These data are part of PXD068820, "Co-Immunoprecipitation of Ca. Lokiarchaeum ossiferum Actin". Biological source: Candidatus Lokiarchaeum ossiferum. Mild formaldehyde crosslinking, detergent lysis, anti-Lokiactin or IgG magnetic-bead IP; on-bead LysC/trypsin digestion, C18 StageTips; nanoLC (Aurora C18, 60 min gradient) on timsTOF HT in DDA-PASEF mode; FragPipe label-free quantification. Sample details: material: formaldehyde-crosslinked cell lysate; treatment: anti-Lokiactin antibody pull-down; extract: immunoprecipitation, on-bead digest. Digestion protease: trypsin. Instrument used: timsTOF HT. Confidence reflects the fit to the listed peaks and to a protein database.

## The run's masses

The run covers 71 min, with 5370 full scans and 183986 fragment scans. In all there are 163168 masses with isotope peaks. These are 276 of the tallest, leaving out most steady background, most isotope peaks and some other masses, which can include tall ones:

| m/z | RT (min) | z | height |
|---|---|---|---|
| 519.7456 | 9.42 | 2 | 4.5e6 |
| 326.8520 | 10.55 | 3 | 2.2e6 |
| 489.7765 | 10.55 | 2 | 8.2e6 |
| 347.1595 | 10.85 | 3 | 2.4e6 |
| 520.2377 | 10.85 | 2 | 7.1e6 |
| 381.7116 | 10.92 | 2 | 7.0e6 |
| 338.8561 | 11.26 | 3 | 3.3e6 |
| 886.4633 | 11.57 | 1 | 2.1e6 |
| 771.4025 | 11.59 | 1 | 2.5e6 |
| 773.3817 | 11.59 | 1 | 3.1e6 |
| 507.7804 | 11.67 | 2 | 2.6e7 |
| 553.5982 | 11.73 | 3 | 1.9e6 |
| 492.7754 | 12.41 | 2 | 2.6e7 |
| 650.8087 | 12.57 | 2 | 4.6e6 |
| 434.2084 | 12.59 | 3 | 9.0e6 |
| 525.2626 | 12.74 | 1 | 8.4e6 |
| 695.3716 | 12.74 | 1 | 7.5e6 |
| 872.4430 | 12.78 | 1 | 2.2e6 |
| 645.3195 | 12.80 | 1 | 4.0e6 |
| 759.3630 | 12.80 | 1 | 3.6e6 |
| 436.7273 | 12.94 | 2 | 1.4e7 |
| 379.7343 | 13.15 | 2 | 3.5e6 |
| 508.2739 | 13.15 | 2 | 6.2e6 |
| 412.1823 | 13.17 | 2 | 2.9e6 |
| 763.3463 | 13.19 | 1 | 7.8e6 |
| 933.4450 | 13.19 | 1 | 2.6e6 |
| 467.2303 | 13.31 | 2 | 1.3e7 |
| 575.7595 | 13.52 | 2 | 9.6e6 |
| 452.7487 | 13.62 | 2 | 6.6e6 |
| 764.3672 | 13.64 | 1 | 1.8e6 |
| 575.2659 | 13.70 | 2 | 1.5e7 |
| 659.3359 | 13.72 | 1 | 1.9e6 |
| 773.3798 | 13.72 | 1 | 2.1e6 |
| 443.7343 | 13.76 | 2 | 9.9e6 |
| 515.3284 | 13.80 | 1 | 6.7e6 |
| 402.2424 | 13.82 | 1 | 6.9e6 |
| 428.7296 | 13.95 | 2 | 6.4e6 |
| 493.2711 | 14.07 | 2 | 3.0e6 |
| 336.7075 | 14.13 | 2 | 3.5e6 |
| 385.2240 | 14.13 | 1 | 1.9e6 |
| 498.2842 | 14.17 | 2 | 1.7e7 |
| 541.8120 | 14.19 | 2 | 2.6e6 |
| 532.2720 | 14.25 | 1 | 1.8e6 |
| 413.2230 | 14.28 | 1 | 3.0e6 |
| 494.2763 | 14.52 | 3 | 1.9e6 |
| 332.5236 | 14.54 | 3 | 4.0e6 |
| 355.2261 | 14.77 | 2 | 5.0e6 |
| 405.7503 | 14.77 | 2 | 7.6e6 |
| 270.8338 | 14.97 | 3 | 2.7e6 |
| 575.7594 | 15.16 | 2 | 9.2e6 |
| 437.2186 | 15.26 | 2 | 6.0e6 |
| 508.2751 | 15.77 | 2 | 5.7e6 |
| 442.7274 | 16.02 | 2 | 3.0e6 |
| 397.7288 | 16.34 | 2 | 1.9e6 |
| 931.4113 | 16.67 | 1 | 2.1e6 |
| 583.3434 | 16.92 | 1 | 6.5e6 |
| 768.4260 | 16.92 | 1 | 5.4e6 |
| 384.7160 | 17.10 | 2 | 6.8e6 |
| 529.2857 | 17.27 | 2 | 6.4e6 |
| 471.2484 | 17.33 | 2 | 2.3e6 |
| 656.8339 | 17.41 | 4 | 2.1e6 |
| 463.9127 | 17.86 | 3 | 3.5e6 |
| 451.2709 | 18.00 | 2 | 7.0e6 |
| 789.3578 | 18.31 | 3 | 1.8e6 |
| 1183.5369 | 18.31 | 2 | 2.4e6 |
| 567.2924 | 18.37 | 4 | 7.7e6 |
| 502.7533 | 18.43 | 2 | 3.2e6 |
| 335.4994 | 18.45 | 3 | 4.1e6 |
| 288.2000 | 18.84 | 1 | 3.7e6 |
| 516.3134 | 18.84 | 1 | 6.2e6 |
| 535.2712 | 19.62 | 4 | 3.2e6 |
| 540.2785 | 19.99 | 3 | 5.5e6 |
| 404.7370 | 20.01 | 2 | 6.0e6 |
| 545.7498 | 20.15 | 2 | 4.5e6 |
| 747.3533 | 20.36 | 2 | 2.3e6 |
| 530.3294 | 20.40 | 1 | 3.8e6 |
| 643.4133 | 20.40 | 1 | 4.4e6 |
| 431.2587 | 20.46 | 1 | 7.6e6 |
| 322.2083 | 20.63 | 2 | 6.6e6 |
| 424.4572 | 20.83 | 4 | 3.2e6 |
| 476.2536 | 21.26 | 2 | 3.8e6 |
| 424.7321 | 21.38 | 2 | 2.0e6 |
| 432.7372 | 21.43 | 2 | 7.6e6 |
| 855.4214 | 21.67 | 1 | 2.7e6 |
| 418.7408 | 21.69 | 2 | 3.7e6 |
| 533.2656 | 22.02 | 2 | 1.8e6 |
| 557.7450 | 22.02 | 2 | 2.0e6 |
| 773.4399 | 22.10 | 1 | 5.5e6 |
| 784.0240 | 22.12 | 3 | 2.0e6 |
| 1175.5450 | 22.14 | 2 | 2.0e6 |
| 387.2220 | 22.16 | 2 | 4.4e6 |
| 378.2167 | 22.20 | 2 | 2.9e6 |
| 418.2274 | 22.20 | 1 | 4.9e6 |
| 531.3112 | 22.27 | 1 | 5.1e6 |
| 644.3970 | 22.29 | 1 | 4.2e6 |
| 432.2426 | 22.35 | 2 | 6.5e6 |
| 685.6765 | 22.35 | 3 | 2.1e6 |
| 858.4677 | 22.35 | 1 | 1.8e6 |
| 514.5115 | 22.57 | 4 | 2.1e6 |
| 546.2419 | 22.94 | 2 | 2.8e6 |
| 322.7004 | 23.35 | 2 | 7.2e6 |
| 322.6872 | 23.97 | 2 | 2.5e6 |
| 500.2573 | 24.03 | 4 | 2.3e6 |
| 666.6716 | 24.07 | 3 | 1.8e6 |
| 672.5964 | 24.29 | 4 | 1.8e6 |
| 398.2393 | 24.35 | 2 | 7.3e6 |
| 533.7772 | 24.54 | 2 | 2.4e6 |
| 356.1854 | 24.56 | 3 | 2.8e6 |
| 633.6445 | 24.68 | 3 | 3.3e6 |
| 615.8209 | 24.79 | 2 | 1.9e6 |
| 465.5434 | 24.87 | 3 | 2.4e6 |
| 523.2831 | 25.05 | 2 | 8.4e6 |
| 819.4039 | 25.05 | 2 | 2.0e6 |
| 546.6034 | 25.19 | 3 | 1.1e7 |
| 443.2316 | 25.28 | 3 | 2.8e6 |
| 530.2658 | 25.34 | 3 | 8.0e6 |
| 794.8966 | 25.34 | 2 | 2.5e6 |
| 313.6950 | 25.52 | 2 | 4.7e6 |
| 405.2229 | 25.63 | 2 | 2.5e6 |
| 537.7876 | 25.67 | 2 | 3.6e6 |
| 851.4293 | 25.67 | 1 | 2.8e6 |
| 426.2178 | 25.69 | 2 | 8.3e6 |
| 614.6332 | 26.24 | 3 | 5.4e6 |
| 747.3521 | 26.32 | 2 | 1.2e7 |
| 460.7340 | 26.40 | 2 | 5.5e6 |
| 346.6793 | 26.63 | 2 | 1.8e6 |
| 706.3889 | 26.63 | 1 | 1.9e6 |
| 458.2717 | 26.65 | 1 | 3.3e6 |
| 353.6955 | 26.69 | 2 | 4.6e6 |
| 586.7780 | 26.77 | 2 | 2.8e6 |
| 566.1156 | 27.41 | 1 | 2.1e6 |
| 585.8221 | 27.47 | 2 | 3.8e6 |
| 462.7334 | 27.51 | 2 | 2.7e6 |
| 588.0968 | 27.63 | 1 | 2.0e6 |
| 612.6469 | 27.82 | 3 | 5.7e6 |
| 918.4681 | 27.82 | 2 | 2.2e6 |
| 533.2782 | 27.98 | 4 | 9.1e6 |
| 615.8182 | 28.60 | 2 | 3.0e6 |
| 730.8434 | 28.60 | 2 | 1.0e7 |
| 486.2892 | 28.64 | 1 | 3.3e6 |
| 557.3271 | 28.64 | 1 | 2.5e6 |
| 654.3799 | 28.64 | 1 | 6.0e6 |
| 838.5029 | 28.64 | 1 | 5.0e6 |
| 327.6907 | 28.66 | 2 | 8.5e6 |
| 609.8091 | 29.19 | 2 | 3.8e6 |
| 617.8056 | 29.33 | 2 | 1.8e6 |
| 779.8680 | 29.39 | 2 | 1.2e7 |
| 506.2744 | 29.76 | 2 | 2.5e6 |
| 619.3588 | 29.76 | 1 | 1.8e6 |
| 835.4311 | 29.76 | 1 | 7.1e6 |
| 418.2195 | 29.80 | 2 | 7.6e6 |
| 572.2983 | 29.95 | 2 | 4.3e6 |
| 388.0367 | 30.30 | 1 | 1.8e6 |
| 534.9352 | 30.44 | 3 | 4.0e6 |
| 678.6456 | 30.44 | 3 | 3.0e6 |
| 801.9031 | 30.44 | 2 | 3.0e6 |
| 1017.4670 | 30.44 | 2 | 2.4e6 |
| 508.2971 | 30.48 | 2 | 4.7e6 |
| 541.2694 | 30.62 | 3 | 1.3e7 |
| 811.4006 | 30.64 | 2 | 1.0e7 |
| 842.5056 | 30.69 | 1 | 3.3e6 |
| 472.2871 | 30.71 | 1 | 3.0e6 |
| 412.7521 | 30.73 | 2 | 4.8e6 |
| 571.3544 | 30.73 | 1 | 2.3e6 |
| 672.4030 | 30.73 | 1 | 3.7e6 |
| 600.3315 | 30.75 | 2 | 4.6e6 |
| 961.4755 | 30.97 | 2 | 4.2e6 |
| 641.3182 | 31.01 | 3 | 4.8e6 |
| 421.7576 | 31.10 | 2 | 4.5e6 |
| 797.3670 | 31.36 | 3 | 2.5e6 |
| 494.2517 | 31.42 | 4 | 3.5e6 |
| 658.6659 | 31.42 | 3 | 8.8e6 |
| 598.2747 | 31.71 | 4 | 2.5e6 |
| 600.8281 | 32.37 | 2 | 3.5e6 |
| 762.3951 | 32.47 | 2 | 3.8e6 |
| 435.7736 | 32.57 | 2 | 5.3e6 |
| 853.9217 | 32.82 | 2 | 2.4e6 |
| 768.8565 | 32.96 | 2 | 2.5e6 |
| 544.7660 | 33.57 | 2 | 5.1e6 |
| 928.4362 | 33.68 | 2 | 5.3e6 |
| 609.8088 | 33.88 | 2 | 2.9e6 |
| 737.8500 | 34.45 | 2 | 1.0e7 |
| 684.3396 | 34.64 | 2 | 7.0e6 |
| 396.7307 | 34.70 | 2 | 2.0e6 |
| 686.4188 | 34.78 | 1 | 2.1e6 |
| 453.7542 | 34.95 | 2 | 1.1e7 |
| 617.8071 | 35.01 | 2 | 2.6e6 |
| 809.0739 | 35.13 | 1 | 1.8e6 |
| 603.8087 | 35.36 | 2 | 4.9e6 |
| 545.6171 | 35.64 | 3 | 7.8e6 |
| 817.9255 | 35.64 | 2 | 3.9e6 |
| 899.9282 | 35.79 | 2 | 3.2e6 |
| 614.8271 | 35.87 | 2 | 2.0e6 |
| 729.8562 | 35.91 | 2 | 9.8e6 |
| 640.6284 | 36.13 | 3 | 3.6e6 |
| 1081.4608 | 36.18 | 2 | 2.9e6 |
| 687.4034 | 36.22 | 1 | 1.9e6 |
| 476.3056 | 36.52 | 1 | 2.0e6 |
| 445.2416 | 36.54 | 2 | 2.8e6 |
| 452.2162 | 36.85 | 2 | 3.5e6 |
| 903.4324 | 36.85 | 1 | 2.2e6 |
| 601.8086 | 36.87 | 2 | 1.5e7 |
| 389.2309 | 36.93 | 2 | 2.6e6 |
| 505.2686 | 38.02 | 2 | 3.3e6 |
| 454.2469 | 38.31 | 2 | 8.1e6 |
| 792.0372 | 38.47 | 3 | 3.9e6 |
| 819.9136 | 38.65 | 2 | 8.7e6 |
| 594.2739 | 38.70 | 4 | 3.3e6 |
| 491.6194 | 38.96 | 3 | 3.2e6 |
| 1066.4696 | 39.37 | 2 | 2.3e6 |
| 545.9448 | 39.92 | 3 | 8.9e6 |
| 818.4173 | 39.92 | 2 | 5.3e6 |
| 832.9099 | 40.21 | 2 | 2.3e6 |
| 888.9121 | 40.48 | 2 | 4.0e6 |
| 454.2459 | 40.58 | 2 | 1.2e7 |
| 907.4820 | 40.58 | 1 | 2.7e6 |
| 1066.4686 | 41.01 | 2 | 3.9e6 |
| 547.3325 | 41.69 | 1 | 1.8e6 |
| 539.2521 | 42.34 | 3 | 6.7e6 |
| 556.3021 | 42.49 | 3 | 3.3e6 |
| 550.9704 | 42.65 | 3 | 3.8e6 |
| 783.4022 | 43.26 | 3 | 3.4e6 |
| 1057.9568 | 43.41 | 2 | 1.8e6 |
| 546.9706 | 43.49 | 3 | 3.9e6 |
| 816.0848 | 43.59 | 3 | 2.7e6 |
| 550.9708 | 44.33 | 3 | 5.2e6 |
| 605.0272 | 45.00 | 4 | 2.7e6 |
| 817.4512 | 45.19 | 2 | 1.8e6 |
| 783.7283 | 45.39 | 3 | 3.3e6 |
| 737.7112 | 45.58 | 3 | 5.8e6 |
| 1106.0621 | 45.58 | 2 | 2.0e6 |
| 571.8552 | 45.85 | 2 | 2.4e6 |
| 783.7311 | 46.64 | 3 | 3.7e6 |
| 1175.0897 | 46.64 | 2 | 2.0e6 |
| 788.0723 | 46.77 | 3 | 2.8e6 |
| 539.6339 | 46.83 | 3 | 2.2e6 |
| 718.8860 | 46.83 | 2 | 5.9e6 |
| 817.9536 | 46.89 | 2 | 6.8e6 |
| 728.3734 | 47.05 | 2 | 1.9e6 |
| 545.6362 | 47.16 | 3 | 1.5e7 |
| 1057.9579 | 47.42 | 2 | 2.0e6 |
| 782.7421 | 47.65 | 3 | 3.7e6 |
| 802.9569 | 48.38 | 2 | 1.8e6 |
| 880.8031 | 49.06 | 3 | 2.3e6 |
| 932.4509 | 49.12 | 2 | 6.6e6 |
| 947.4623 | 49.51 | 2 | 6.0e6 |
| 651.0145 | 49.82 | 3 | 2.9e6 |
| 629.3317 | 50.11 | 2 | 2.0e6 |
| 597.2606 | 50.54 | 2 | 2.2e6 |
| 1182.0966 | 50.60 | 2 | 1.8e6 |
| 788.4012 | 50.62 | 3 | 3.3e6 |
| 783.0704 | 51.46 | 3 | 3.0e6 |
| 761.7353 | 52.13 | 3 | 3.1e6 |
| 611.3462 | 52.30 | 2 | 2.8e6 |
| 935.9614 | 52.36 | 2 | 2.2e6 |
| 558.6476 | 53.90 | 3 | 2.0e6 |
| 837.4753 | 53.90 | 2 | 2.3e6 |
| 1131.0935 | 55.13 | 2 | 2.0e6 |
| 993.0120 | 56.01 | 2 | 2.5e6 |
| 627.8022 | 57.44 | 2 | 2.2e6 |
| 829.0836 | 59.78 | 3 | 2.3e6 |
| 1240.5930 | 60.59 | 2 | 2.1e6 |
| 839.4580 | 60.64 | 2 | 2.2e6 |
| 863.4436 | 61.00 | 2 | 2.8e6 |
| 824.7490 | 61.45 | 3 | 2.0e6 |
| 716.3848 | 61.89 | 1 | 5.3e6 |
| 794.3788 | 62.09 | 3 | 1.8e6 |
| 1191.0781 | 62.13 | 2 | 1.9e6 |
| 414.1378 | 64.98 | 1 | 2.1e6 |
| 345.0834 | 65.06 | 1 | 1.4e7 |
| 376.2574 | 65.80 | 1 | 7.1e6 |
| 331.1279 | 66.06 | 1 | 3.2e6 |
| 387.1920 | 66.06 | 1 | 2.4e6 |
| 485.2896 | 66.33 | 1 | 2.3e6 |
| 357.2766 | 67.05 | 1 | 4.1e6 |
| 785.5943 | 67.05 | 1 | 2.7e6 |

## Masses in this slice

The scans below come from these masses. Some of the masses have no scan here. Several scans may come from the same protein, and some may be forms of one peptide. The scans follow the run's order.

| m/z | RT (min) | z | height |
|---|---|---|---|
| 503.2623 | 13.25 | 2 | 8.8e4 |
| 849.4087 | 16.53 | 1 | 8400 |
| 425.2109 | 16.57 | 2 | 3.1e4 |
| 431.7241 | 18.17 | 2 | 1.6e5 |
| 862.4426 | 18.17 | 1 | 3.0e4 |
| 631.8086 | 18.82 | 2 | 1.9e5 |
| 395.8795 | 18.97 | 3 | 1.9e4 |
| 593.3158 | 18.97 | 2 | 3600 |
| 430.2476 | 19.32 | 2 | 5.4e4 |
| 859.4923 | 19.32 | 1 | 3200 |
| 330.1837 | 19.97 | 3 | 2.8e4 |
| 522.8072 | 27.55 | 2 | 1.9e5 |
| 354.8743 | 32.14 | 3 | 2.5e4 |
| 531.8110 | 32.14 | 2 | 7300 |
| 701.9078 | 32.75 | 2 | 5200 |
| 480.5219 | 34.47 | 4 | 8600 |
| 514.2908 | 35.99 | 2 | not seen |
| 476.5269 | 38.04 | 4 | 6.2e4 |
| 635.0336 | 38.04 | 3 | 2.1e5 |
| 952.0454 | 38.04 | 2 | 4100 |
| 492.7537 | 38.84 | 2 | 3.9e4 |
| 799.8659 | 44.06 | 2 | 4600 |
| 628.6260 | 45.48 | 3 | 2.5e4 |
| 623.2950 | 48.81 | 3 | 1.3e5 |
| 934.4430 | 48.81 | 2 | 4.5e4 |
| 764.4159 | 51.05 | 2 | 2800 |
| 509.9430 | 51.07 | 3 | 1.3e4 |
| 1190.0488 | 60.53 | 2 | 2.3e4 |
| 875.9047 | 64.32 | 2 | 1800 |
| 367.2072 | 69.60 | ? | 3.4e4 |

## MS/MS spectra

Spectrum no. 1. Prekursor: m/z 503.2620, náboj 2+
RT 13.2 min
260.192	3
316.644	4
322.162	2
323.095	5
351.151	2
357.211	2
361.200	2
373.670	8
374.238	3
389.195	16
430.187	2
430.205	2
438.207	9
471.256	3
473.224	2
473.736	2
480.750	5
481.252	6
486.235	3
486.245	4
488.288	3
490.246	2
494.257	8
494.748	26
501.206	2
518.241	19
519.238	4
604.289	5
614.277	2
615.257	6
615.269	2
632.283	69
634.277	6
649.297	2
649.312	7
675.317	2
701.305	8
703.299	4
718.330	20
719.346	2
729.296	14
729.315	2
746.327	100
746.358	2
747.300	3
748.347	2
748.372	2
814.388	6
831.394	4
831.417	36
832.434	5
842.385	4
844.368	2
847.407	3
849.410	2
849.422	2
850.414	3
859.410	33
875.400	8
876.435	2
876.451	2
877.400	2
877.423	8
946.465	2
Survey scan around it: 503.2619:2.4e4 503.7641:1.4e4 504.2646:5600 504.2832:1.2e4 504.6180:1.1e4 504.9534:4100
Labelled peaks: {"260.192": "y2 +LK", "374.238": "y3 +N", "488.288": "y4 +N", "748.372": "y6 +ME", "849.410": "y7 +T", "389.195": "b3 +RTM", "518.241": "b4 +E", "632.283": "b5 +N", "316.644": "b5++", "746.327": "b6 +N", "373.670": "b6++", "859.410": "b7 +L", "430.205": "b7++", "357.211": "y3-NH3", "471.256": "y4-NH3", "831.394": "y7-H2O", "501.206": "b4-NH3", "614.277": "b5-H2O", "615.257": "b5-NH3", "729.296": "b6-NH3", "842.385": "b7-NH3", "361.200": "a3", "490.246": "a4", "604.289": "a5", "718.330": "a6", "831.417": "a7", "494.257": "p-H2O++", "494.748": "p-NH3++"}
Peptide: RTMENNLK
Posterior probability: 0.99

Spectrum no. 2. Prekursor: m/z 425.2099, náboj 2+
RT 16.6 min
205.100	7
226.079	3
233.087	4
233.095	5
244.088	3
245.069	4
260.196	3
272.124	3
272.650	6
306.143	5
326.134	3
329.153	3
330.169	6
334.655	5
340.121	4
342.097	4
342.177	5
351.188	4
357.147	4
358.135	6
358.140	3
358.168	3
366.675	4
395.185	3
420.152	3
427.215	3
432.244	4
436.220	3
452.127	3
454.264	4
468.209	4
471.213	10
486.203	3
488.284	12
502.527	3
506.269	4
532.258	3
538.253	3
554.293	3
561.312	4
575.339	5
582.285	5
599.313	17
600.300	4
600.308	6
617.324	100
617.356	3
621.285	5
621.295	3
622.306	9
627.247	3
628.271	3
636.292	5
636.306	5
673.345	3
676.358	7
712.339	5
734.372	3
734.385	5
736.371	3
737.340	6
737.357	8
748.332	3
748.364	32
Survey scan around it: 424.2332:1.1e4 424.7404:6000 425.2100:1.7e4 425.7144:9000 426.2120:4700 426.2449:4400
Compared with scan 1, the neutral mass is about 156.10 Da lighter. The peaks in common include that scan's y2, y4 and y6. Moved by the same mass: scan 1's b3 to 233.095 (b2 here).
Labelled peaks: {"260.196": "y2 +LK", "488.284": "y4 +NN", "617.324": "y5 +E", "748.364": "y6 +M", "233.095": "b2 +TM", "599.313": "y5-H2O", "600.300": "y5-NH3", "205.100": "a2", "340.121": "internal ENN-H2O", "342.177": "internal NNL", "358.135": "internal ENN"}
Peptide: TMENNLK
Posterior probability: 0.95

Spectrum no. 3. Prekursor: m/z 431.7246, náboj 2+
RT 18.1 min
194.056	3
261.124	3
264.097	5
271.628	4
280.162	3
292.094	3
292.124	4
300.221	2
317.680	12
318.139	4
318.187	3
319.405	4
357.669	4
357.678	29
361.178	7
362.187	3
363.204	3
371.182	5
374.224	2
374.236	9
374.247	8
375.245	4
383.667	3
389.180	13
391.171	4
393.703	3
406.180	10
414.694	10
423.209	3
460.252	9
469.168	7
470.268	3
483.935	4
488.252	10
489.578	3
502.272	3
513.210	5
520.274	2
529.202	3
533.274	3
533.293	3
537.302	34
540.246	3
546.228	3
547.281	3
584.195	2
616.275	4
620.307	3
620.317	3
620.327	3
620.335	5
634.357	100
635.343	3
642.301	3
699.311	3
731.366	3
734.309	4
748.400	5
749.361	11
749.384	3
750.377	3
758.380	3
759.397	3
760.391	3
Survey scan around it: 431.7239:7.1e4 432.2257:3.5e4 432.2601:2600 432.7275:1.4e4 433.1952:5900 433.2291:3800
Labelled peaks: {"374.236": "y4", "537.302": "y5 +Y", "634.357": "y6 +P", "317.680": "y6++", "748.400": "y7 +N", "546.228": "b5", "520.274": "y5-NH3", "731.366": "y7-NH3", "529.202": "b5-NH3", "699.311": "b7-NH3", "423.209": "p-NH3++", "261.124": "internal PY", "389.180": "internal PYGA", "488.252": "internal PYGAV"}
Peptide: NNPYGAVK
Posterior probability: 0.99

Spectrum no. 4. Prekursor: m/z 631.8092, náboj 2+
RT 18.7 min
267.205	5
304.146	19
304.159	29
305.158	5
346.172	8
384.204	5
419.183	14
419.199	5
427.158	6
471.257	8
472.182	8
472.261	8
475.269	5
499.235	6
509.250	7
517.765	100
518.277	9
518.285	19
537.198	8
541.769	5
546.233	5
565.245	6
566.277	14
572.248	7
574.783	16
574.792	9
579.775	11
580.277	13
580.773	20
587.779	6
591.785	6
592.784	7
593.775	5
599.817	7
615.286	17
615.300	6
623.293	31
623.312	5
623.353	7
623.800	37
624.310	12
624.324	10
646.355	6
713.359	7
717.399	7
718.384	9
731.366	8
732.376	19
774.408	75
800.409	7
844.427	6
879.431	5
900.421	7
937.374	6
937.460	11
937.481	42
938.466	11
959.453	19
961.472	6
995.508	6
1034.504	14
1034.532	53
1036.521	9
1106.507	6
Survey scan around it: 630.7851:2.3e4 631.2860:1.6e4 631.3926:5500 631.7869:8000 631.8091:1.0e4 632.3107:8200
Compared with scan 3, the neutral mass is about 400.17 Da heavier. Shared peaks include that scan's b5. Moved by the same mass, divided by the ion's charge: that scan's y4 to 774.408 (y7 here), y5 to 937.481 (y8 here), y6 to 1034.532 (y9 here), y6++ to 517.765 (y9++ here).
Labelled peaks: {"304.159": "y2 +ER", "419.183": "y3 +D", "646.355": "y5 +VK", "717.399": "y6 +A", "774.408": "y7 +G", "937.481": "y8 +Y", "1034.532": "y9 +P", "517.765": "y9++", "574.792": "y10++ +N", "546.233": "b5", "844.427": "b8 +AVK", "959.453": "b9 +D", "509.250": "y9-NH3++", "566.277": "y10-NH3++", "472.182": "b4-NH3", "623.293": "p-NH3++", "623.800": "p-NH3++ iso1"}
Peptide: NNPYGAVKDER
Posterior probability: 0.99

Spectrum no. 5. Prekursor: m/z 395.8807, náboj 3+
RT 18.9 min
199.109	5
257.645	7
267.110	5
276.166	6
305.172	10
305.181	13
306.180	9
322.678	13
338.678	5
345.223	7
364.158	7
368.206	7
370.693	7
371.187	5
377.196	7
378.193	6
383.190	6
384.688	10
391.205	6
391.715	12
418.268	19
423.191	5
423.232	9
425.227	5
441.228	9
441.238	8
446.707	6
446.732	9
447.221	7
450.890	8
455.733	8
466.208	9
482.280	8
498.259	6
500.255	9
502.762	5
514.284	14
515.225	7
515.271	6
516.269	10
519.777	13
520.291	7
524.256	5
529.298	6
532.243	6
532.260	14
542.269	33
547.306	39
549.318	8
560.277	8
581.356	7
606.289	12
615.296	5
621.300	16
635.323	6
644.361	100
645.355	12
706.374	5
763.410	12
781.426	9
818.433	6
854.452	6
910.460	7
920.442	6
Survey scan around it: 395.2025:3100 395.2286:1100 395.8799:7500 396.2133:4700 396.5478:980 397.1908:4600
Labelled peaks: {"305.181": "y3 +TGK", "418.268": "y4 +L", "547.306": "y5 +E", "644.361": "y6 +P", "322.678": "y6++", "781.426": "y7 +H", "910.460": "y8 +E", "455.733": "y8++", "519.777": "y9++ +K", "276.166": "b2 +FK", "542.269": "b4 +EH", "384.688": "b6++ +PE", "441.228": "b7++ +L", "529.298": "y5-H2O", "763.410": "y7-H2O", "446.732": "y8-H2O++", "447.221": "y8-NH3++", "524.256": "b4-H2O", "267.110": "internal EH", "364.158": "internal EHP"}
Peptide: FKEHPELTGK
Posterior probability: 0.99

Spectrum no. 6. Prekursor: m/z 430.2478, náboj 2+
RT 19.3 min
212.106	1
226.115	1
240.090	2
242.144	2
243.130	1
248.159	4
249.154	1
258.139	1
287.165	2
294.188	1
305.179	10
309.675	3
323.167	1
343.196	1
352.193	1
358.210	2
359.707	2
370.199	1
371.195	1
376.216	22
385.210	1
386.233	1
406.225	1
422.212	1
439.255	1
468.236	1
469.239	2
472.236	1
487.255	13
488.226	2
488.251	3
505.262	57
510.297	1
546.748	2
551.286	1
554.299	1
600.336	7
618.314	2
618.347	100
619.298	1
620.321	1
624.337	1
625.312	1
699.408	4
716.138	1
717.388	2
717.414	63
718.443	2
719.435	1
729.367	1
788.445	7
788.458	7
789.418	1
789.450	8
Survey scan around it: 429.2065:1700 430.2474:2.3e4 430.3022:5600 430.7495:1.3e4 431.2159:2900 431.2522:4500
Labelled peaks: {"248.159": "y2 +TK", "305.179": "y3 +G", "376.216": "y4 +A", "505.262": "y5 +E", "618.347": "y6 +I", "309.675": "y6++", "717.414": "y7 +V", "788.445": "y8 +A", "242.144": "b3 +AAV", "287.165": "y3-H2O", "358.210": "y4-H2O", "487.255": "y5-H2O", "488.226": "y5-NH3", "600.336": "y6-H2O", "699.408": "y7-H2O", "243.130": "internal IE"}
Peptide: AAVIEAGTK
Posterior probability: 0.99

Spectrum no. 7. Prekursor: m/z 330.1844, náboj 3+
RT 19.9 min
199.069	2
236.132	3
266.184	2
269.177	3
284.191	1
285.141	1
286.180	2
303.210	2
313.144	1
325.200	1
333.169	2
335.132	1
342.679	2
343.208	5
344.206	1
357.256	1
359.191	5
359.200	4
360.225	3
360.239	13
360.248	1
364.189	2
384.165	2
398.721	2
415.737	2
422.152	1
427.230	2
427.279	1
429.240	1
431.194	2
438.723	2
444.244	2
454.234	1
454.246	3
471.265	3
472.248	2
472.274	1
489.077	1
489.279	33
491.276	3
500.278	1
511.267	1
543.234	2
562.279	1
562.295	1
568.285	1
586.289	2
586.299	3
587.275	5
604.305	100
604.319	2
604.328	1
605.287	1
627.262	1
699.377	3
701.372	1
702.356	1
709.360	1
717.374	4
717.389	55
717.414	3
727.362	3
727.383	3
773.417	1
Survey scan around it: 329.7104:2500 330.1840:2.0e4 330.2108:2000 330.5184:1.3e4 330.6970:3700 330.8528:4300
Labelled peaks: {"303.210": "y2 +KR", "360.239": "y3 +G", "489.279": "y4 +E", "604.305": "y5 +D", "717.389": "y6 +I", "359.200": "y6++", "415.737": "y7++ +L", "444.244": "y8++ +G", "500.278": "b5", "343.208": "y3-NH3", "471.265": "y4-H2O", "472.248": "y4-NH3", "586.299": "y5-H2O", "587.275": "y5-NH3", "699.377": "y6-H2O", "398.721": "b8-H2O++", "472.274": "a5"}
Peptide: TGLIDEGKR
Posterior probability: 0.99

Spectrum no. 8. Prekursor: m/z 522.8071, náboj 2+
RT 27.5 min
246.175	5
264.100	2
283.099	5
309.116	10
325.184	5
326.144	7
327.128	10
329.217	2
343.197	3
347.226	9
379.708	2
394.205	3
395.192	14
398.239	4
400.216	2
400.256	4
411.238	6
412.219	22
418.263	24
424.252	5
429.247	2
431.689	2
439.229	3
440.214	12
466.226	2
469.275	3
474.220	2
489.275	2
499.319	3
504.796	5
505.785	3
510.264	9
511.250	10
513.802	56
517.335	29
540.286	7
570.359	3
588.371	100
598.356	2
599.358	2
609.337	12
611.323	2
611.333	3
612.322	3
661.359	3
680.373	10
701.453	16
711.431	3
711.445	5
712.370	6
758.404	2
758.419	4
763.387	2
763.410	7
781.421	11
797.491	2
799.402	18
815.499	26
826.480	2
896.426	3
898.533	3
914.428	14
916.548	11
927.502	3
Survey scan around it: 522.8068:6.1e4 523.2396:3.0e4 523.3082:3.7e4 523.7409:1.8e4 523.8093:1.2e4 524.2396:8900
Labelled peaks: {"347.226": "y3 +TVK", "418.263": "y4 +A", "517.335": "y5 +V", "588.371": "y6 +A", "701.453": "y7 +I", "815.499": "y8 +N", "916.548": "y9 +T", "329.217": "y3-H2O", "400.256": "y4-H2O", "499.319": "y5-H2O", "570.359": "y6-H2O", "797.491": "y8-H2O", "898.533": "y9-H2O", "326.144": "b3-H2O", "327.128": "b3-NH3", "439.229": "b4-H2O", "440.214": "b4-NH3", "510.264": "b5-H2O", "511.250": "b5-NH3", "609.337": "b6-H2O", "680.373": "b7-H2O", "781.421": "b8-H2O", "513.802": "p-H2O++", "343.197": "internal AVAT", "398.239": "internal NIAV", "400.216": "internal TNIA"}
Peptide: QTNIAVATVK
Posterior probability: 0.99
Probable second peptide in the scan: MDSTAVYMK, 2+, precursor 523.24. Ions: y4 540.286, y5 611.323, y6 712.370, y7 799.402, y8 914.428

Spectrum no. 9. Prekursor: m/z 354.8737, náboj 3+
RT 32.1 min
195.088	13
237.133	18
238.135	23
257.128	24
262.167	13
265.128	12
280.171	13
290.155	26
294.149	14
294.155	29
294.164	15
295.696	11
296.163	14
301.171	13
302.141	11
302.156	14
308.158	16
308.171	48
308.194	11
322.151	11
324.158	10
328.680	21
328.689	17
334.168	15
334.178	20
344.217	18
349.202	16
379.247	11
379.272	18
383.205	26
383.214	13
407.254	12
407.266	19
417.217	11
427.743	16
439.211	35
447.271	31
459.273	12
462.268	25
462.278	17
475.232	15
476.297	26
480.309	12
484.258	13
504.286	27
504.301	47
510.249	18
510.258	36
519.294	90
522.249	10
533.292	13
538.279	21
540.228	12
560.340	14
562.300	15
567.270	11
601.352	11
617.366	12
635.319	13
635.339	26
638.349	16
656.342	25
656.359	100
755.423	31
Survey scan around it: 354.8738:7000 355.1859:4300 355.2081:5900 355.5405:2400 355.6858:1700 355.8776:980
Labelled peaks: -
Peptide: no peptide assigned

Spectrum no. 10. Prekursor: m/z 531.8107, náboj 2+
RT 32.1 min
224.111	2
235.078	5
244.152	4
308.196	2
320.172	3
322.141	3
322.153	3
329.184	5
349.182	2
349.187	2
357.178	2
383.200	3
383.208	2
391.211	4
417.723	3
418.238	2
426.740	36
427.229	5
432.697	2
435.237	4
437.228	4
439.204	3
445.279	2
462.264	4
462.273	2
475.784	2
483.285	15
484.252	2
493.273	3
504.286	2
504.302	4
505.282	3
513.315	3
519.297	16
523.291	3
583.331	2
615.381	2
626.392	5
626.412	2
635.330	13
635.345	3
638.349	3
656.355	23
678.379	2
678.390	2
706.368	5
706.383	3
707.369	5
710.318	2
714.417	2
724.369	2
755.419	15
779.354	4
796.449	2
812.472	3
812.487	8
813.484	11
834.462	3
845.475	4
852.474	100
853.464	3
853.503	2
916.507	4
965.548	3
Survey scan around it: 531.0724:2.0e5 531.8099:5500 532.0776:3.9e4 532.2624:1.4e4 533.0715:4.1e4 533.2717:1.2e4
Labelled peaks: {"349.187": "y3 +MAK", "462.273": "y4 +I", "519.297": "y5 +G", "656.355": "y6 +H", "755.419": "y7 +V", "852.474": "y8 +P", "426.740": "y8++", "965.548": "y9 +L", "483.285": "y9++", "308.196": "b3 +PLP", "714.417": "b7", "845.475": "b8 +M", "916.507": "b9 +A", "320.172": "y6-NH3++", "583.331": "b6-H2O", "523.291": "p-NH3++", "391.211": "internal PVHG", "635.330": "internal PVHGIM"}
Peptide: PLPVHGIMAK
Posterior probability: 0.99

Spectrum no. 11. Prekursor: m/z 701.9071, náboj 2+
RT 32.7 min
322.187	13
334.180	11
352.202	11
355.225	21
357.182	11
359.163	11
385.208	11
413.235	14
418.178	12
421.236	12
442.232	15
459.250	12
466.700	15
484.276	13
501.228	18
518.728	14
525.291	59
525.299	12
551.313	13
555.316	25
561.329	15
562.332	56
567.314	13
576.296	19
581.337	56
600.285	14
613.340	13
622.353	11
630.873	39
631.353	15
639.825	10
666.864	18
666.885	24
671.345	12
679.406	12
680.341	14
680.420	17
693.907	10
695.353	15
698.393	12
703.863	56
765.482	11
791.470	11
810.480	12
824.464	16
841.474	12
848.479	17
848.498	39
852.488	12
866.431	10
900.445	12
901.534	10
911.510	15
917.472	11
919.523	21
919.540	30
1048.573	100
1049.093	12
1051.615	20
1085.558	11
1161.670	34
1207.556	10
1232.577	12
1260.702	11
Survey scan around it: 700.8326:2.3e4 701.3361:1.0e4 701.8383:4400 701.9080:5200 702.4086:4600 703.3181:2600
Relative to scan 6, this peptide measures about 543.32 Da heavier. Moved by the same mass: scan 6's y2 to 791.470 (y7 here), y3 to 848.498 (y8 here), y4 to 919.540 (y9 here), y5 to 1048.573 (y10 here), y6 to 1161.670 (y11 here).
Labelled peaks: {"352.202": "y3 +PVH", "562.332": "y5 +PL", "791.470": "y7 +TK", "848.498": "y8 +G", "919.540": "y9 +A", "1048.573": "y10 +E", "1161.670": "y11 +I", "581.337": "y11++", "630.873": "y12++ +V", "484.276": "b5", "555.316": "b6 +A", "841.474": "b9 +GTK", "421.236": "b9++", "1051.615": "b11 +PL", "901.534": "y9-H2O", "622.353": "y12-NH3++", "824.464": "b9-NH3"}
Peptide: AAVIEAGTKPLPVH
Posterior probability: 0.99

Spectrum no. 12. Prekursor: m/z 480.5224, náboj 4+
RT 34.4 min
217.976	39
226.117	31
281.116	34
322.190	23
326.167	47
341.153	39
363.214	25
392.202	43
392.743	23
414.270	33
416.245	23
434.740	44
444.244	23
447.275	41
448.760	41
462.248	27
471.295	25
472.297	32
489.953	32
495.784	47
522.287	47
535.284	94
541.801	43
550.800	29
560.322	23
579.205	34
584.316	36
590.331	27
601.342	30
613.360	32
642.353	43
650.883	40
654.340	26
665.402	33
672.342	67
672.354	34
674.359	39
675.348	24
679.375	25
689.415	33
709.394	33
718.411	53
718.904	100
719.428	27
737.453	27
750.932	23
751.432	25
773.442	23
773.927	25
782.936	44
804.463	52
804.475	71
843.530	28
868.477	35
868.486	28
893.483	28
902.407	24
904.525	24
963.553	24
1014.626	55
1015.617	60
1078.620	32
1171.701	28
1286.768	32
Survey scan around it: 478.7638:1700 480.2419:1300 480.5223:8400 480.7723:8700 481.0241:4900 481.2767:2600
Labelled peaks: {"535.284": "y5", "672.354": "y6 +H", "868.477": "y8 +PV", "434.740": "y8++", "1078.620": "y10 +PL", "718.411": "y14++", "782.936": "y15++ +E", "522.287": "y15+++", "471.295": "y5-CH4SO", "804.475": "y8-CH4SO", "709.394": "y14-H2O++", "750.932": "y15-CH4SO++", "773.927": "y15-H2O++", "751.432": "y15-CH4SO++ iso1"}
Peptide: AAVIEAGTKPLPVHGIM[Oxidation]AK
Posterior probability: 0.90

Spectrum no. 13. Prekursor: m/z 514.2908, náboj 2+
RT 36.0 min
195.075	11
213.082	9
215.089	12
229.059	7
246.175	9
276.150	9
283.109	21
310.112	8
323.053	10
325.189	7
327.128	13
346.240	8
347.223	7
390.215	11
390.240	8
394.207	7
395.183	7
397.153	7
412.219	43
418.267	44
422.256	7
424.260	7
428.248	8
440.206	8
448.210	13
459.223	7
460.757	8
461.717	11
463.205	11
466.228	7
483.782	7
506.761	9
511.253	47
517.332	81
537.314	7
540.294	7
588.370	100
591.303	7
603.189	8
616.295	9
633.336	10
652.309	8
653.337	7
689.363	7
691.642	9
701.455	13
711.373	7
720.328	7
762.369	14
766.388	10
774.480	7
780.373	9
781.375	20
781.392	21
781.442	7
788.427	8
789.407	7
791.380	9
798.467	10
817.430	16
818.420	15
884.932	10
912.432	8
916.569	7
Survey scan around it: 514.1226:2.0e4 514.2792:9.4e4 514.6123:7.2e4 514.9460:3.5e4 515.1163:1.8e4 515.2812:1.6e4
Relative to scan 8, this peptide measures about 17.03 Da lighter. The peaks in common include scan 8's y3, y4, y5, y6 and y7.
Labelled peaks: {"347.223": "y3 +TVK", "418.267": "y4 +A", "517.332": "y5 +V", "588.370": "y6 +A", "701.455": "y7 +I", "327.128": "b3 +[Gln->pyro-Glu]-QTN", "440.206": "b4 +I", "511.253": "b5 +A", "798.467": "y8-NH3", "195.075": "b2-H2O", "412.219": "a4"}
Peptide: [Gln->pyro-Glu]-QTNIAVATVK
Posterior probability: 0.99

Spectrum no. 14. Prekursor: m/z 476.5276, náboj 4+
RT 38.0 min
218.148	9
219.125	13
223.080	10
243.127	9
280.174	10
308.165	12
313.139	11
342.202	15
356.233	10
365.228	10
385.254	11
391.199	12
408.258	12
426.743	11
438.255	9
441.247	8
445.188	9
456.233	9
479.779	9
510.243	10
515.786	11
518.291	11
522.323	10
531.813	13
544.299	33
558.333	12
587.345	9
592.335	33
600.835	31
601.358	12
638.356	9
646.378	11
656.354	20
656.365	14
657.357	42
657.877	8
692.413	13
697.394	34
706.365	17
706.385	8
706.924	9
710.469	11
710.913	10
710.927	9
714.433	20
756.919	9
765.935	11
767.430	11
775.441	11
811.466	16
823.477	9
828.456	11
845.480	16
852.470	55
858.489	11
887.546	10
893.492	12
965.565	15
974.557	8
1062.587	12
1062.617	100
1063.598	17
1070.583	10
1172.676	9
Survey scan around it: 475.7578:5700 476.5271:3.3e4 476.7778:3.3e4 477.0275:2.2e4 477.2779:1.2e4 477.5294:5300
Relative to scan 10, this peptide measures about 840.47 Da heavier. Recurring here: that scan's y6, y8, y8++ and y9.
Labelled peaks: {"218.148": "y2 +AK", "656.354": "y6", "852.470": "y8 +PV", "426.743": "y8++", "965.565": "y9 +L", "1062.617": "y10 +P", "531.813": "y10++", "646.378": "y12++ +TK", "587.345": "y11-NH3++", "765.935": "y15-H2O++", "823.477": "b9-H2O", "342.202": "internal VIE"}
Peptide: AAVIEAGTKPLPVHGIMAK
Posterior probability: 0.90

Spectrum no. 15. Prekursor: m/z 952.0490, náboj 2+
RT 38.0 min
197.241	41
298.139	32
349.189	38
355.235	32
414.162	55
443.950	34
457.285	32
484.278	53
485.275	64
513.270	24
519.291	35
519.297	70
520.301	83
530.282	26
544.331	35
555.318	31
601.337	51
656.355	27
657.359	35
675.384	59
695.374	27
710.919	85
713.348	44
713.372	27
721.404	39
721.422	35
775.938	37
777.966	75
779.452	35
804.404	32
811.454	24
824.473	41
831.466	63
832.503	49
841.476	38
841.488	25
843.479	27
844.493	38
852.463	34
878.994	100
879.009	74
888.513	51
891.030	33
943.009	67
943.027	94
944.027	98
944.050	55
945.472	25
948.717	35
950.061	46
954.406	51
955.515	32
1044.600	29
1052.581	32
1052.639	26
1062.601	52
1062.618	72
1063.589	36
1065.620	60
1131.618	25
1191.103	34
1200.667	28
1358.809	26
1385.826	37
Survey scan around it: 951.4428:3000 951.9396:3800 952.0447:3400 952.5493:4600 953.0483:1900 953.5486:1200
The same neutral mass as scan 14, at another charge and at about the same time. Recurring here: scan 14's y6, y8 and y10.
Labelled peaks: {"349.189": "y3 +MAK", "519.297": "y5 +GI", "656.355": "y6 +H", "852.463": "y8 +PV", "1062.618": "y10 +PL", "831.466": "y16++", "355.235": "b4", "484.278": "b5 +E", "555.318": "b6 +A", "713.372": "b8 +GT", "841.476": "b9 +K", "721.404": "b15++", "777.966": "b16++ +I", "843.479": "b17++ +M", "878.994": "b18++ +A", "695.374": "b8-H2O", "1131.618": "b12-NH3", "943.027": "p-H2O++"}
Peptide: AAVIEAGTKPLPVHGIMAK
Posterior probability: 0.99

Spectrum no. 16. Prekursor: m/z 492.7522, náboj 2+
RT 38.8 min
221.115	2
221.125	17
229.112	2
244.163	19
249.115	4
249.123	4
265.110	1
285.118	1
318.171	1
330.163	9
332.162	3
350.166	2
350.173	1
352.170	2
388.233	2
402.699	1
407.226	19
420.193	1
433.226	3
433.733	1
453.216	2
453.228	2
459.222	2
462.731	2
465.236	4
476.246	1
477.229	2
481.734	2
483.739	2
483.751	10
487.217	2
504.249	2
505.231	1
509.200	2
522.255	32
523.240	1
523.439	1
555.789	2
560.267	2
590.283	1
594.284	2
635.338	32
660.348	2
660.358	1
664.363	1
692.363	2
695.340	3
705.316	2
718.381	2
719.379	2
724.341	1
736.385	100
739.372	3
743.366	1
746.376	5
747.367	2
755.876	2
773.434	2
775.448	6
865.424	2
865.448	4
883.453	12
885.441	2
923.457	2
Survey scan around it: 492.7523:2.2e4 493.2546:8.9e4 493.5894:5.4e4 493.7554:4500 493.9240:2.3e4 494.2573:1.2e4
Labelled peaks: {"244.163": "y2 +PK", "407.226": "y3 +Y", "522.255": "y4 +D", "635.338": "y5 +I", "318.171": "y5++", "736.385": "y6 +T", "883.453": "y7 +F", "249.123": "b2 +TF", "350.173": "b3 +T", "504.249": "y4-H2O", "505.231": "y4-NH3", "718.381": "y6-H2O", "865.448": "y7-H2O", "433.226": "y7-H2O++", "332.162": "b3-H2O", "560.267": "b5-H2O", "221.125": "a2", "483.751": "p-H2O++", "330.163": "internal TID", "477.229": "internal FTID"}
Peptide: TFTIDYPK
Posterior probability: 0.99

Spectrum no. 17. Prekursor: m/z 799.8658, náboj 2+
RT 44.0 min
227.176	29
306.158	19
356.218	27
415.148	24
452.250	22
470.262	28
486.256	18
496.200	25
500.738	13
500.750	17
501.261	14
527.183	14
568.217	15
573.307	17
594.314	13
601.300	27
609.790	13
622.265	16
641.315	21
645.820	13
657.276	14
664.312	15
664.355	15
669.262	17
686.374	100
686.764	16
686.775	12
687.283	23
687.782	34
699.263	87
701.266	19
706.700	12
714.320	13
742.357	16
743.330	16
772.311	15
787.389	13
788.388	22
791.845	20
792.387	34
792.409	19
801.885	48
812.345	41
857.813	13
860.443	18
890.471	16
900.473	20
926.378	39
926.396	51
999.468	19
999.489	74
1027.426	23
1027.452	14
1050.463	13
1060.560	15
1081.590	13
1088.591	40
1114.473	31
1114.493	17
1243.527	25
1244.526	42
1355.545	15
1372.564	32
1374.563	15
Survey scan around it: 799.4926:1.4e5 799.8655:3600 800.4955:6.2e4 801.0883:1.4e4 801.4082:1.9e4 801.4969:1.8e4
Labelled peaks: {"306.158": "y2 +MR", "568.217": "y4 +M[Oxidation]D", "699.263": "y5 +M", "812.345": "y6 +L", "926.396": "y7 +N", "1027.426": "y8 +T", "1114.473": "y9 +S", "1243.527": "y10 +E", "622.265": "y10++", "1372.564": "y11 +E", "686.775": "y11++", "743.330": "y12++ +I", "227.176": "b2 +LI", "356.218": "b3 +E", "787.389": "b7", "900.473": "b8 +L", "1355.545": "y11-NH3"}
Peptide: LIEESTNLMM[Oxidation]DMR
Posterior probability: 0.85
Also possible: LIEESTNLMMDM[Oxidation]R (prob. 0.10); LIEESTNLM[Oxidation]MDMR (prob. 0.05)

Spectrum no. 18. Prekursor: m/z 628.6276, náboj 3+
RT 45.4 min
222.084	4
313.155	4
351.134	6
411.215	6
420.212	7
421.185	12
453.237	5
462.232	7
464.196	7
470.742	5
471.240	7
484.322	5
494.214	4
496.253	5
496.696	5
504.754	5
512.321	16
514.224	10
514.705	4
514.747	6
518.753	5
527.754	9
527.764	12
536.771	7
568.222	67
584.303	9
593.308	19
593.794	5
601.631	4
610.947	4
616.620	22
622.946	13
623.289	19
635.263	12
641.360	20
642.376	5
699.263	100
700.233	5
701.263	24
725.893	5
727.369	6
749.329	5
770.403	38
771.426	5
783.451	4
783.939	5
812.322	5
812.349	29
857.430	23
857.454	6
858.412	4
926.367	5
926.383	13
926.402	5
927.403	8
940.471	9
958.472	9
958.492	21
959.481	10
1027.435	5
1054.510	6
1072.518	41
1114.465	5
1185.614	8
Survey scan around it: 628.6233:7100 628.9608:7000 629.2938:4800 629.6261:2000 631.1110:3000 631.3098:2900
Compared with scan 17, the neutral mass is about 285.14 Da heavier. The peaks in common include that scan's y4, y5, y6, y7, y8 and y9. Moved by the same mass: that scan's b2 to 512.321 (b4 here), b3 to 641.360 (b5 here), b7 to 1072.518 (b9 here), b8 to 1185.614 (b10 here).
Labelled peaks: {"421.185": "y3 +DMR", "568.222": "y4 +M[Oxidation]", "699.263": "y5 +M", "812.349": "y6 +L", "926.383": "y7 +N", "1027.435": "y8 +T", "514.224": "y8++", "1114.465": "y9 +S", "512.321": "b4", "641.360": "b5 +E", "770.403": "b6 +E", "857.430": "b7 +S", "958.492": "b8 +T", "1072.518": "b9 +N", "536.771": "b9++", "1185.614": "b10 +L", "593.308": "b10++", "635.263": "y5-CH4SO", "420.212": "b7-H2O++", "940.471": "b8-H2O", "470.742": "b8-H2O++", "471.240": "b8-NH3++", "1054.510": "b9-H2O", "527.764": "b9-H2O++", "584.303": "b10-H2O++", "484.322": "a4", "622.946": "p-NH3+++"}
Peptide: ERLIEESTNLMM[Oxidation]DMR
Posterior probability: 0.90
Also possible: ERLIEESTNLMMDM[Oxidation]R (prob. 0.05)

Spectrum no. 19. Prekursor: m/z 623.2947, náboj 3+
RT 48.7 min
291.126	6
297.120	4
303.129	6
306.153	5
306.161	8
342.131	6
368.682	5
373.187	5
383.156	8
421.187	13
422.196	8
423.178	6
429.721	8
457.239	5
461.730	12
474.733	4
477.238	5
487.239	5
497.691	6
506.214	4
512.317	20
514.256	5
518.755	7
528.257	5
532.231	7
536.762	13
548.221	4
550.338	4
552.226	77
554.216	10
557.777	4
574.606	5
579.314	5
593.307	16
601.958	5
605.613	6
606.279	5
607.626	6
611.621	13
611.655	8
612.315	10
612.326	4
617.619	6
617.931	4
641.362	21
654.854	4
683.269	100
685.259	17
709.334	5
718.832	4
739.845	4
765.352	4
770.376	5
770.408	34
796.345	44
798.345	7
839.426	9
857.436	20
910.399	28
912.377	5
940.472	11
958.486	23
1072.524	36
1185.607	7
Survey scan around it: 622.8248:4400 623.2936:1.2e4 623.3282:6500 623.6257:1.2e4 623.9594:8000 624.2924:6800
Compared with scan 18, this peptide measures about 16.00 Da lighter. The peaks in common include that scan's b6, b7, b8, b9, b9++, b10, b10++ and y3. Moved by the same mass: scan 18's y4 to 552.226, y5 to 683.269, y6 to 796.345, y7 to 910.399.
Labelled peaks: {"306.161": "y2 +MR", "421.187": "y3 +D", "552.226": "y4 +M", "683.269": "y5 +M", "342.131": "y5++", "796.345": "y6 +L", "910.399": "y7 +N", "512.317": "b4", "641.362": "b5 +E", "770.408": "b6 +E", "857.436": "b7 +S", "958.486": "b8 +T", "1072.524": "b9 +N", "536.762": "b9++", "1185.607": "b10 +L", "593.307": "b10++", "839.426": "b7-H2O", "940.472": "b8-H2O", "528.257": "b9-NH3++", "617.619": "p-NH3+++", "303.129": "internal STN"}
Peptide: ERLIEESTNLMMDMR
Posterior probability: 0.99

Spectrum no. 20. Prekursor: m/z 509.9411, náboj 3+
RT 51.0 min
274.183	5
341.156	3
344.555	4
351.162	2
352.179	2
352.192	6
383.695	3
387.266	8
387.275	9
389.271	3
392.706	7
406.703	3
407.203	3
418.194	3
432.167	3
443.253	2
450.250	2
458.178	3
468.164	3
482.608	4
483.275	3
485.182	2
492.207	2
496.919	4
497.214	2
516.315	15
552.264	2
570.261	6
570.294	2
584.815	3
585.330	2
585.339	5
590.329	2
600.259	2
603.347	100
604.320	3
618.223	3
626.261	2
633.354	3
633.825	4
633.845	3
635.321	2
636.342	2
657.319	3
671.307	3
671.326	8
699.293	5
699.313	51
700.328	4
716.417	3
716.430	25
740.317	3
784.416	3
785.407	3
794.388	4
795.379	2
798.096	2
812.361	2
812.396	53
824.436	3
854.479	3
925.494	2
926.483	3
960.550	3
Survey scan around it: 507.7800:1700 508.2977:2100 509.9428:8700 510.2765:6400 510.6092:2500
Labelled peaks: {"387.275": "y3 +LVR", "516.315": "y4 +E", "603.347": "y5 +S", "716.430": "y6 +I", "699.313": "b6", "812.396": "b7 +L", "406.703": "b7++", "585.339": "y5-H2O", "552.264": "b5-H2O", "341.156": "b6-H2O++", "794.388": "b7-H2O", "443.253": "internal ELIS", "485.182": "internal HAM[Oxidation]E", "407.203": "b7++ iso1"}
Peptide: TIHAM[Oxidation]ELISELVR
Posterior probability: 0.99

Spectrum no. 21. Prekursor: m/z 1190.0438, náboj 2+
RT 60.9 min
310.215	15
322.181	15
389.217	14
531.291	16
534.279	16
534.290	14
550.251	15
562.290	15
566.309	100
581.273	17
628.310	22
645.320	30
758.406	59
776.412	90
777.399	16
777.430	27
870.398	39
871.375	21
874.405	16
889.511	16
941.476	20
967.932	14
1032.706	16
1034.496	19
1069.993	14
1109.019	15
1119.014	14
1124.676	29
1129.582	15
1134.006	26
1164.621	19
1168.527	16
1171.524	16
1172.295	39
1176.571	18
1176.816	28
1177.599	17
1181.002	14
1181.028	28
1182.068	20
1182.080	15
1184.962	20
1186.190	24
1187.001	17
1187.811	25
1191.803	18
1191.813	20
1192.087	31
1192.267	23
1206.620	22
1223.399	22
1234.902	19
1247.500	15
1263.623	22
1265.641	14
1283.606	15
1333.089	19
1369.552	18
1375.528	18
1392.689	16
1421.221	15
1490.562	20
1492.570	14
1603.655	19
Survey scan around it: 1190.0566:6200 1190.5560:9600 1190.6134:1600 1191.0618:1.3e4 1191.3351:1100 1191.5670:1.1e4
Labelled peaks: {"322.181": "y2 +FR", "566.309": "y4 +PF", "870.398": "y7 +C[Carbamidomethyl]GS", "1375.528": "y11", "1490.562": "y12 +D", "1603.655": "y13 +L", "562.290": "b5", "776.412": "b7 +TI", "889.511": "b8 +L", "645.320": "b6-H2O", "758.406": "b7-H2O", "534.290": "a5", "1181.028": "p-H2O++"}
Peptide: IGYDITILDEESC[Carbamidomethyl]C[Carbamidomethyl]GSPFFR
Posterior probability: 0.90

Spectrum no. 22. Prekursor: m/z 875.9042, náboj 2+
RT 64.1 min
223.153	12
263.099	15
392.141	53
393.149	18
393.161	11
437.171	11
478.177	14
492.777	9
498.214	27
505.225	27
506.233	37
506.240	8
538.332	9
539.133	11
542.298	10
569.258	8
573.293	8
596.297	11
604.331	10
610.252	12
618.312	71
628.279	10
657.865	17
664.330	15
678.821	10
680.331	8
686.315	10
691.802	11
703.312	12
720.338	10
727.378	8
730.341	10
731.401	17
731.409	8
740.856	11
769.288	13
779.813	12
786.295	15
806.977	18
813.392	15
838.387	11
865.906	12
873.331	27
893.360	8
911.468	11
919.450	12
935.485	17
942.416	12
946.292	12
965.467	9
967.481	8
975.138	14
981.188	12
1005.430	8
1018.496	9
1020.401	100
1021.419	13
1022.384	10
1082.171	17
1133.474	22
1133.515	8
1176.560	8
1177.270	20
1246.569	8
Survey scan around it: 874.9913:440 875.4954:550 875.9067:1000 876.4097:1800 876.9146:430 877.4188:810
Labelled peaks: {"498.214": "y3 +C[Carbamidomethyl]YR", "786.295": "y6 +C[Carbamidomethyl]AG", "873.331": "y7 +S", "437.171": "y7++", "1020.401": "y8 +F", "1133.474": "y9 +I", "1246.569": "y10 +L", "680.331": "y11++ +I", "263.099": "b2 +DF", "392.141": "b3 +E", "505.225": "b4 +I", "618.312": "b5 +L", "731.401": "b6 +I", "769.288": "y6-NH3"}
Peptide: DFEILIFSC[Carbamidomethyl]AGC[Carbamidomethyl]YR
Posterior probability: 0.99

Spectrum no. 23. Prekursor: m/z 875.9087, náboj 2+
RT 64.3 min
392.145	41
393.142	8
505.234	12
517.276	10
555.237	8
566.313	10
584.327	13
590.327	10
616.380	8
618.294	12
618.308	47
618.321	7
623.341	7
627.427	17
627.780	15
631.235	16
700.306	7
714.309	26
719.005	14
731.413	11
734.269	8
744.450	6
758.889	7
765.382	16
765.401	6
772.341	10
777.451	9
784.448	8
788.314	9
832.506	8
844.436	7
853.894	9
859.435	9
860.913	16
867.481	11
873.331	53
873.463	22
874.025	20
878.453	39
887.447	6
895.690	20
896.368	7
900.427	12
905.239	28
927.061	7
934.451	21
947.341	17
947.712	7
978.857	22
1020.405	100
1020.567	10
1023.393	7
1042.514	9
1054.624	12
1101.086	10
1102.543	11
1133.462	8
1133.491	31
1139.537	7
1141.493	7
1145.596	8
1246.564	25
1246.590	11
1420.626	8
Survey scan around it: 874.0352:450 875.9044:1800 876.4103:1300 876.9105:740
Same precursor as scan 22 and at about the same time. The peaks in common include that scan's b3, b4, b5, y7, y8, y9 and y10.
Labelled peaks: {"555.237": "y4", "873.331": "y7 +SC[Carbamidomethyl]A", "1020.405": "y8 +F", "1133.491": "y9 +I", "1246.564": "y10 +L", "392.145": "b3 +DFE", "505.234": "b4 +I", "618.308": "b5 +L", "878.453": "b7 +IF"}
Peptide: DFEILIFSC[Carbamidomethyl]AGC[Carbamidomethyl]YR
Posterior probability: 0.90

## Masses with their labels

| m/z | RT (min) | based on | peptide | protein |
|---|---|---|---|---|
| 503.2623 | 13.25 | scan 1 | RTMENNLK | Dihydromethanophenazine:CoB--CoM heterodisulfide reductase subunit D (A0ABY6HYH4) |
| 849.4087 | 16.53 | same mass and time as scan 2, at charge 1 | TMENNLK | Dihydromethanophenazine:CoB--CoM heterodisulfide reductase subunit D (A0ABY6HYH4) |
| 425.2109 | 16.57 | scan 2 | TMENNLK | Dihydromethanophenazine:CoB--CoM heterodisulfide reductase subunit D (A0ABY6HYH4) |
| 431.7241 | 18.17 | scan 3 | NNPYGAVK | Dihydromethanophenazine:CoB--CoM heterodisulfide reductase subunit D (A0ABY6HYH4) |
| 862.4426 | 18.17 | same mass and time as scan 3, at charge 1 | NNPYGAVK | Dihydromethanophenazine:CoB--CoM heterodisulfide reductase subunit D (A0ABY6HYH4) |
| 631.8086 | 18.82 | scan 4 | NNPYGAVKDER | Dihydromethanophenazine:CoB--CoM heterodisulfide reductase subunit D (A0ABY6HYH4) |
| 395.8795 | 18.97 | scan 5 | FKEHPELTGK | Dihydromethanophenazine:CoB--CoM heterodisulfide reductase subunit D (A0ABY6HYH4) |
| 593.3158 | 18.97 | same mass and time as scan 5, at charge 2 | FKEHPELTGK | Dihydromethanophenazine:CoB--CoM heterodisulfide reductase subunit D (A0ABY6HYH4) |
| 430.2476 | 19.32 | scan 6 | AAVIEAGTK | Dihydromethanophenazine:CoB--CoM heterodisulfide reductase subunit D (A0ABY6HYH4) |
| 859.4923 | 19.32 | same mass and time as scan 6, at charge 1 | AAVIEAGTK | Dihydromethanophenazine:CoB--CoM heterodisulfide reductase subunit D (A0ABY6HYH4) |
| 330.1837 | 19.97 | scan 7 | TGLIDEGKR | Dihydromethanophenazine:CoB--CoM heterodisulfide reductase subunit D (A0ABY6HYH4) |
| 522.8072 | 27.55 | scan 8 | QTNIAVATVK | Dihydromethanophenazine:CoB--CoM heterodisulfide reductase subunit D (A0ABY6HYH4) |
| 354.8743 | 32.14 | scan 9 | not assigned | - |
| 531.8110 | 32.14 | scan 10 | PLPVHGIMAK | Dihydromethanophenazine:CoB--CoM heterodisulfide reductase subunit D (A0ABY6HYH4) |
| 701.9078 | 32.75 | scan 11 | AAVIEAGTKPLPVH | Dihydromethanophenazine:CoB--CoM heterodisulfide reductase subunit D (A0ABY6HYH4) |
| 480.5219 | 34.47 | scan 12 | AAVIEAGTKPLPVHGIM[Oxidation]AK | Dihydromethanophenazine:CoB--CoM heterodisulfide reductase subunit D (A0ABY6HYH4) |
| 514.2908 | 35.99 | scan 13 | [Gln->pyro-Glu]-QTNIAVATVK | Dihydromethanophenazine:CoB--CoM heterodisulfide reductase subunit D (A0ABY6HYH4) |
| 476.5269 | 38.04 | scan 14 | AAVIEAGTKPLPVHGIMAK | Dihydromethanophenazine:CoB--CoM heterodisulfide reductase subunit D (A0ABY6HYH4) |
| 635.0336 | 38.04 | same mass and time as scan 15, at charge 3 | AAVIEAGTKPLPVHGIMAK | Dihydromethanophenazine:CoB--CoM heterodisulfide reductase subunit D (A0ABY6HYH4) |
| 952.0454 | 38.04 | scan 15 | AAVIEAGTKPLPVHGIMAK | Dihydromethanophenazine:CoB--CoM heterodisulfide reductase subunit D (A0ABY6HYH4) |
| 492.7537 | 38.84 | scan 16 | TFTIDYPK | Dihydromethanophenazine:CoB--CoM heterodisulfide reductase subunit D (A0ABY6HYH4) |
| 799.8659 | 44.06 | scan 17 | LIEESTNLMM[Oxidation]DMR (site uncertain) | Dihydromethanophenazine:CoB--CoM heterodisulfide reductase subunit D (A0ABY6HYH4) |
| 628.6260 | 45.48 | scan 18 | ERLIEESTNLMM[Oxidation]DMR (site uncertain) | Dihydromethanophenazine:CoB--CoM heterodisulfide reductase subunit D (A0ABY6HYH4) |
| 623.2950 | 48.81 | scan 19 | ERLIEESTNLMMDMR | Dihydromethanophenazine:CoB--CoM heterodisulfide reductase subunit D (A0ABY6HYH4) |
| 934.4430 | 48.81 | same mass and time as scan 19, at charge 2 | ERLIEESTNLMMDMR | Dihydromethanophenazine:CoB--CoM heterodisulfide reductase subunit D (A0ABY6HYH4) |
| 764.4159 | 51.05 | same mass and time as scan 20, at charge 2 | TIHAM[Oxidation]ELISELVR | Dihydromethanophenazine:CoB--CoM heterodisulfide reductase subunit D (A0ABY6HYH4) |
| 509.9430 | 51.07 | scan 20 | TIHAM[Oxidation]ELISELVR | Dihydromethanophenazine:CoB--CoM heterodisulfide reductase subunit D (A0ABY6HYH4) |
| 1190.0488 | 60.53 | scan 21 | IGYDITILDEESC[Carbamidomethyl]C[Carbamidomethyl]GSPFFR | Dihydromethanophenazine:CoB--CoM heterodisulfide reductase subunit D (A0ABY6HYH4) |
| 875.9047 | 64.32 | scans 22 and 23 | DFEILIFSC[Carbamidomethyl]AGC[Carbamidomethyl]YR | Dihydromethanophenazine:CoB--CoM heterodisulfide reductase subunit D (A0ABY6HYH4) |
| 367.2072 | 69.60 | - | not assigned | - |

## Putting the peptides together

- Scans 1, 2, 3, 4, 5, 6, 7, 8, 10, 11, 12, 13, 14, 15, 16, 17, 18, 19, 20, 21, 22 and 23: 17 peptides of Dihydromethanophenazine:CoB--CoM heterodisulfide reductase subunit D (NEF87_004857, A0ABY6HYH4). These scans cover residues 122-140, 146-156, 188-197, 202-237, 241-262, 272-284, 290-299 and 319-333 of its 469 residues.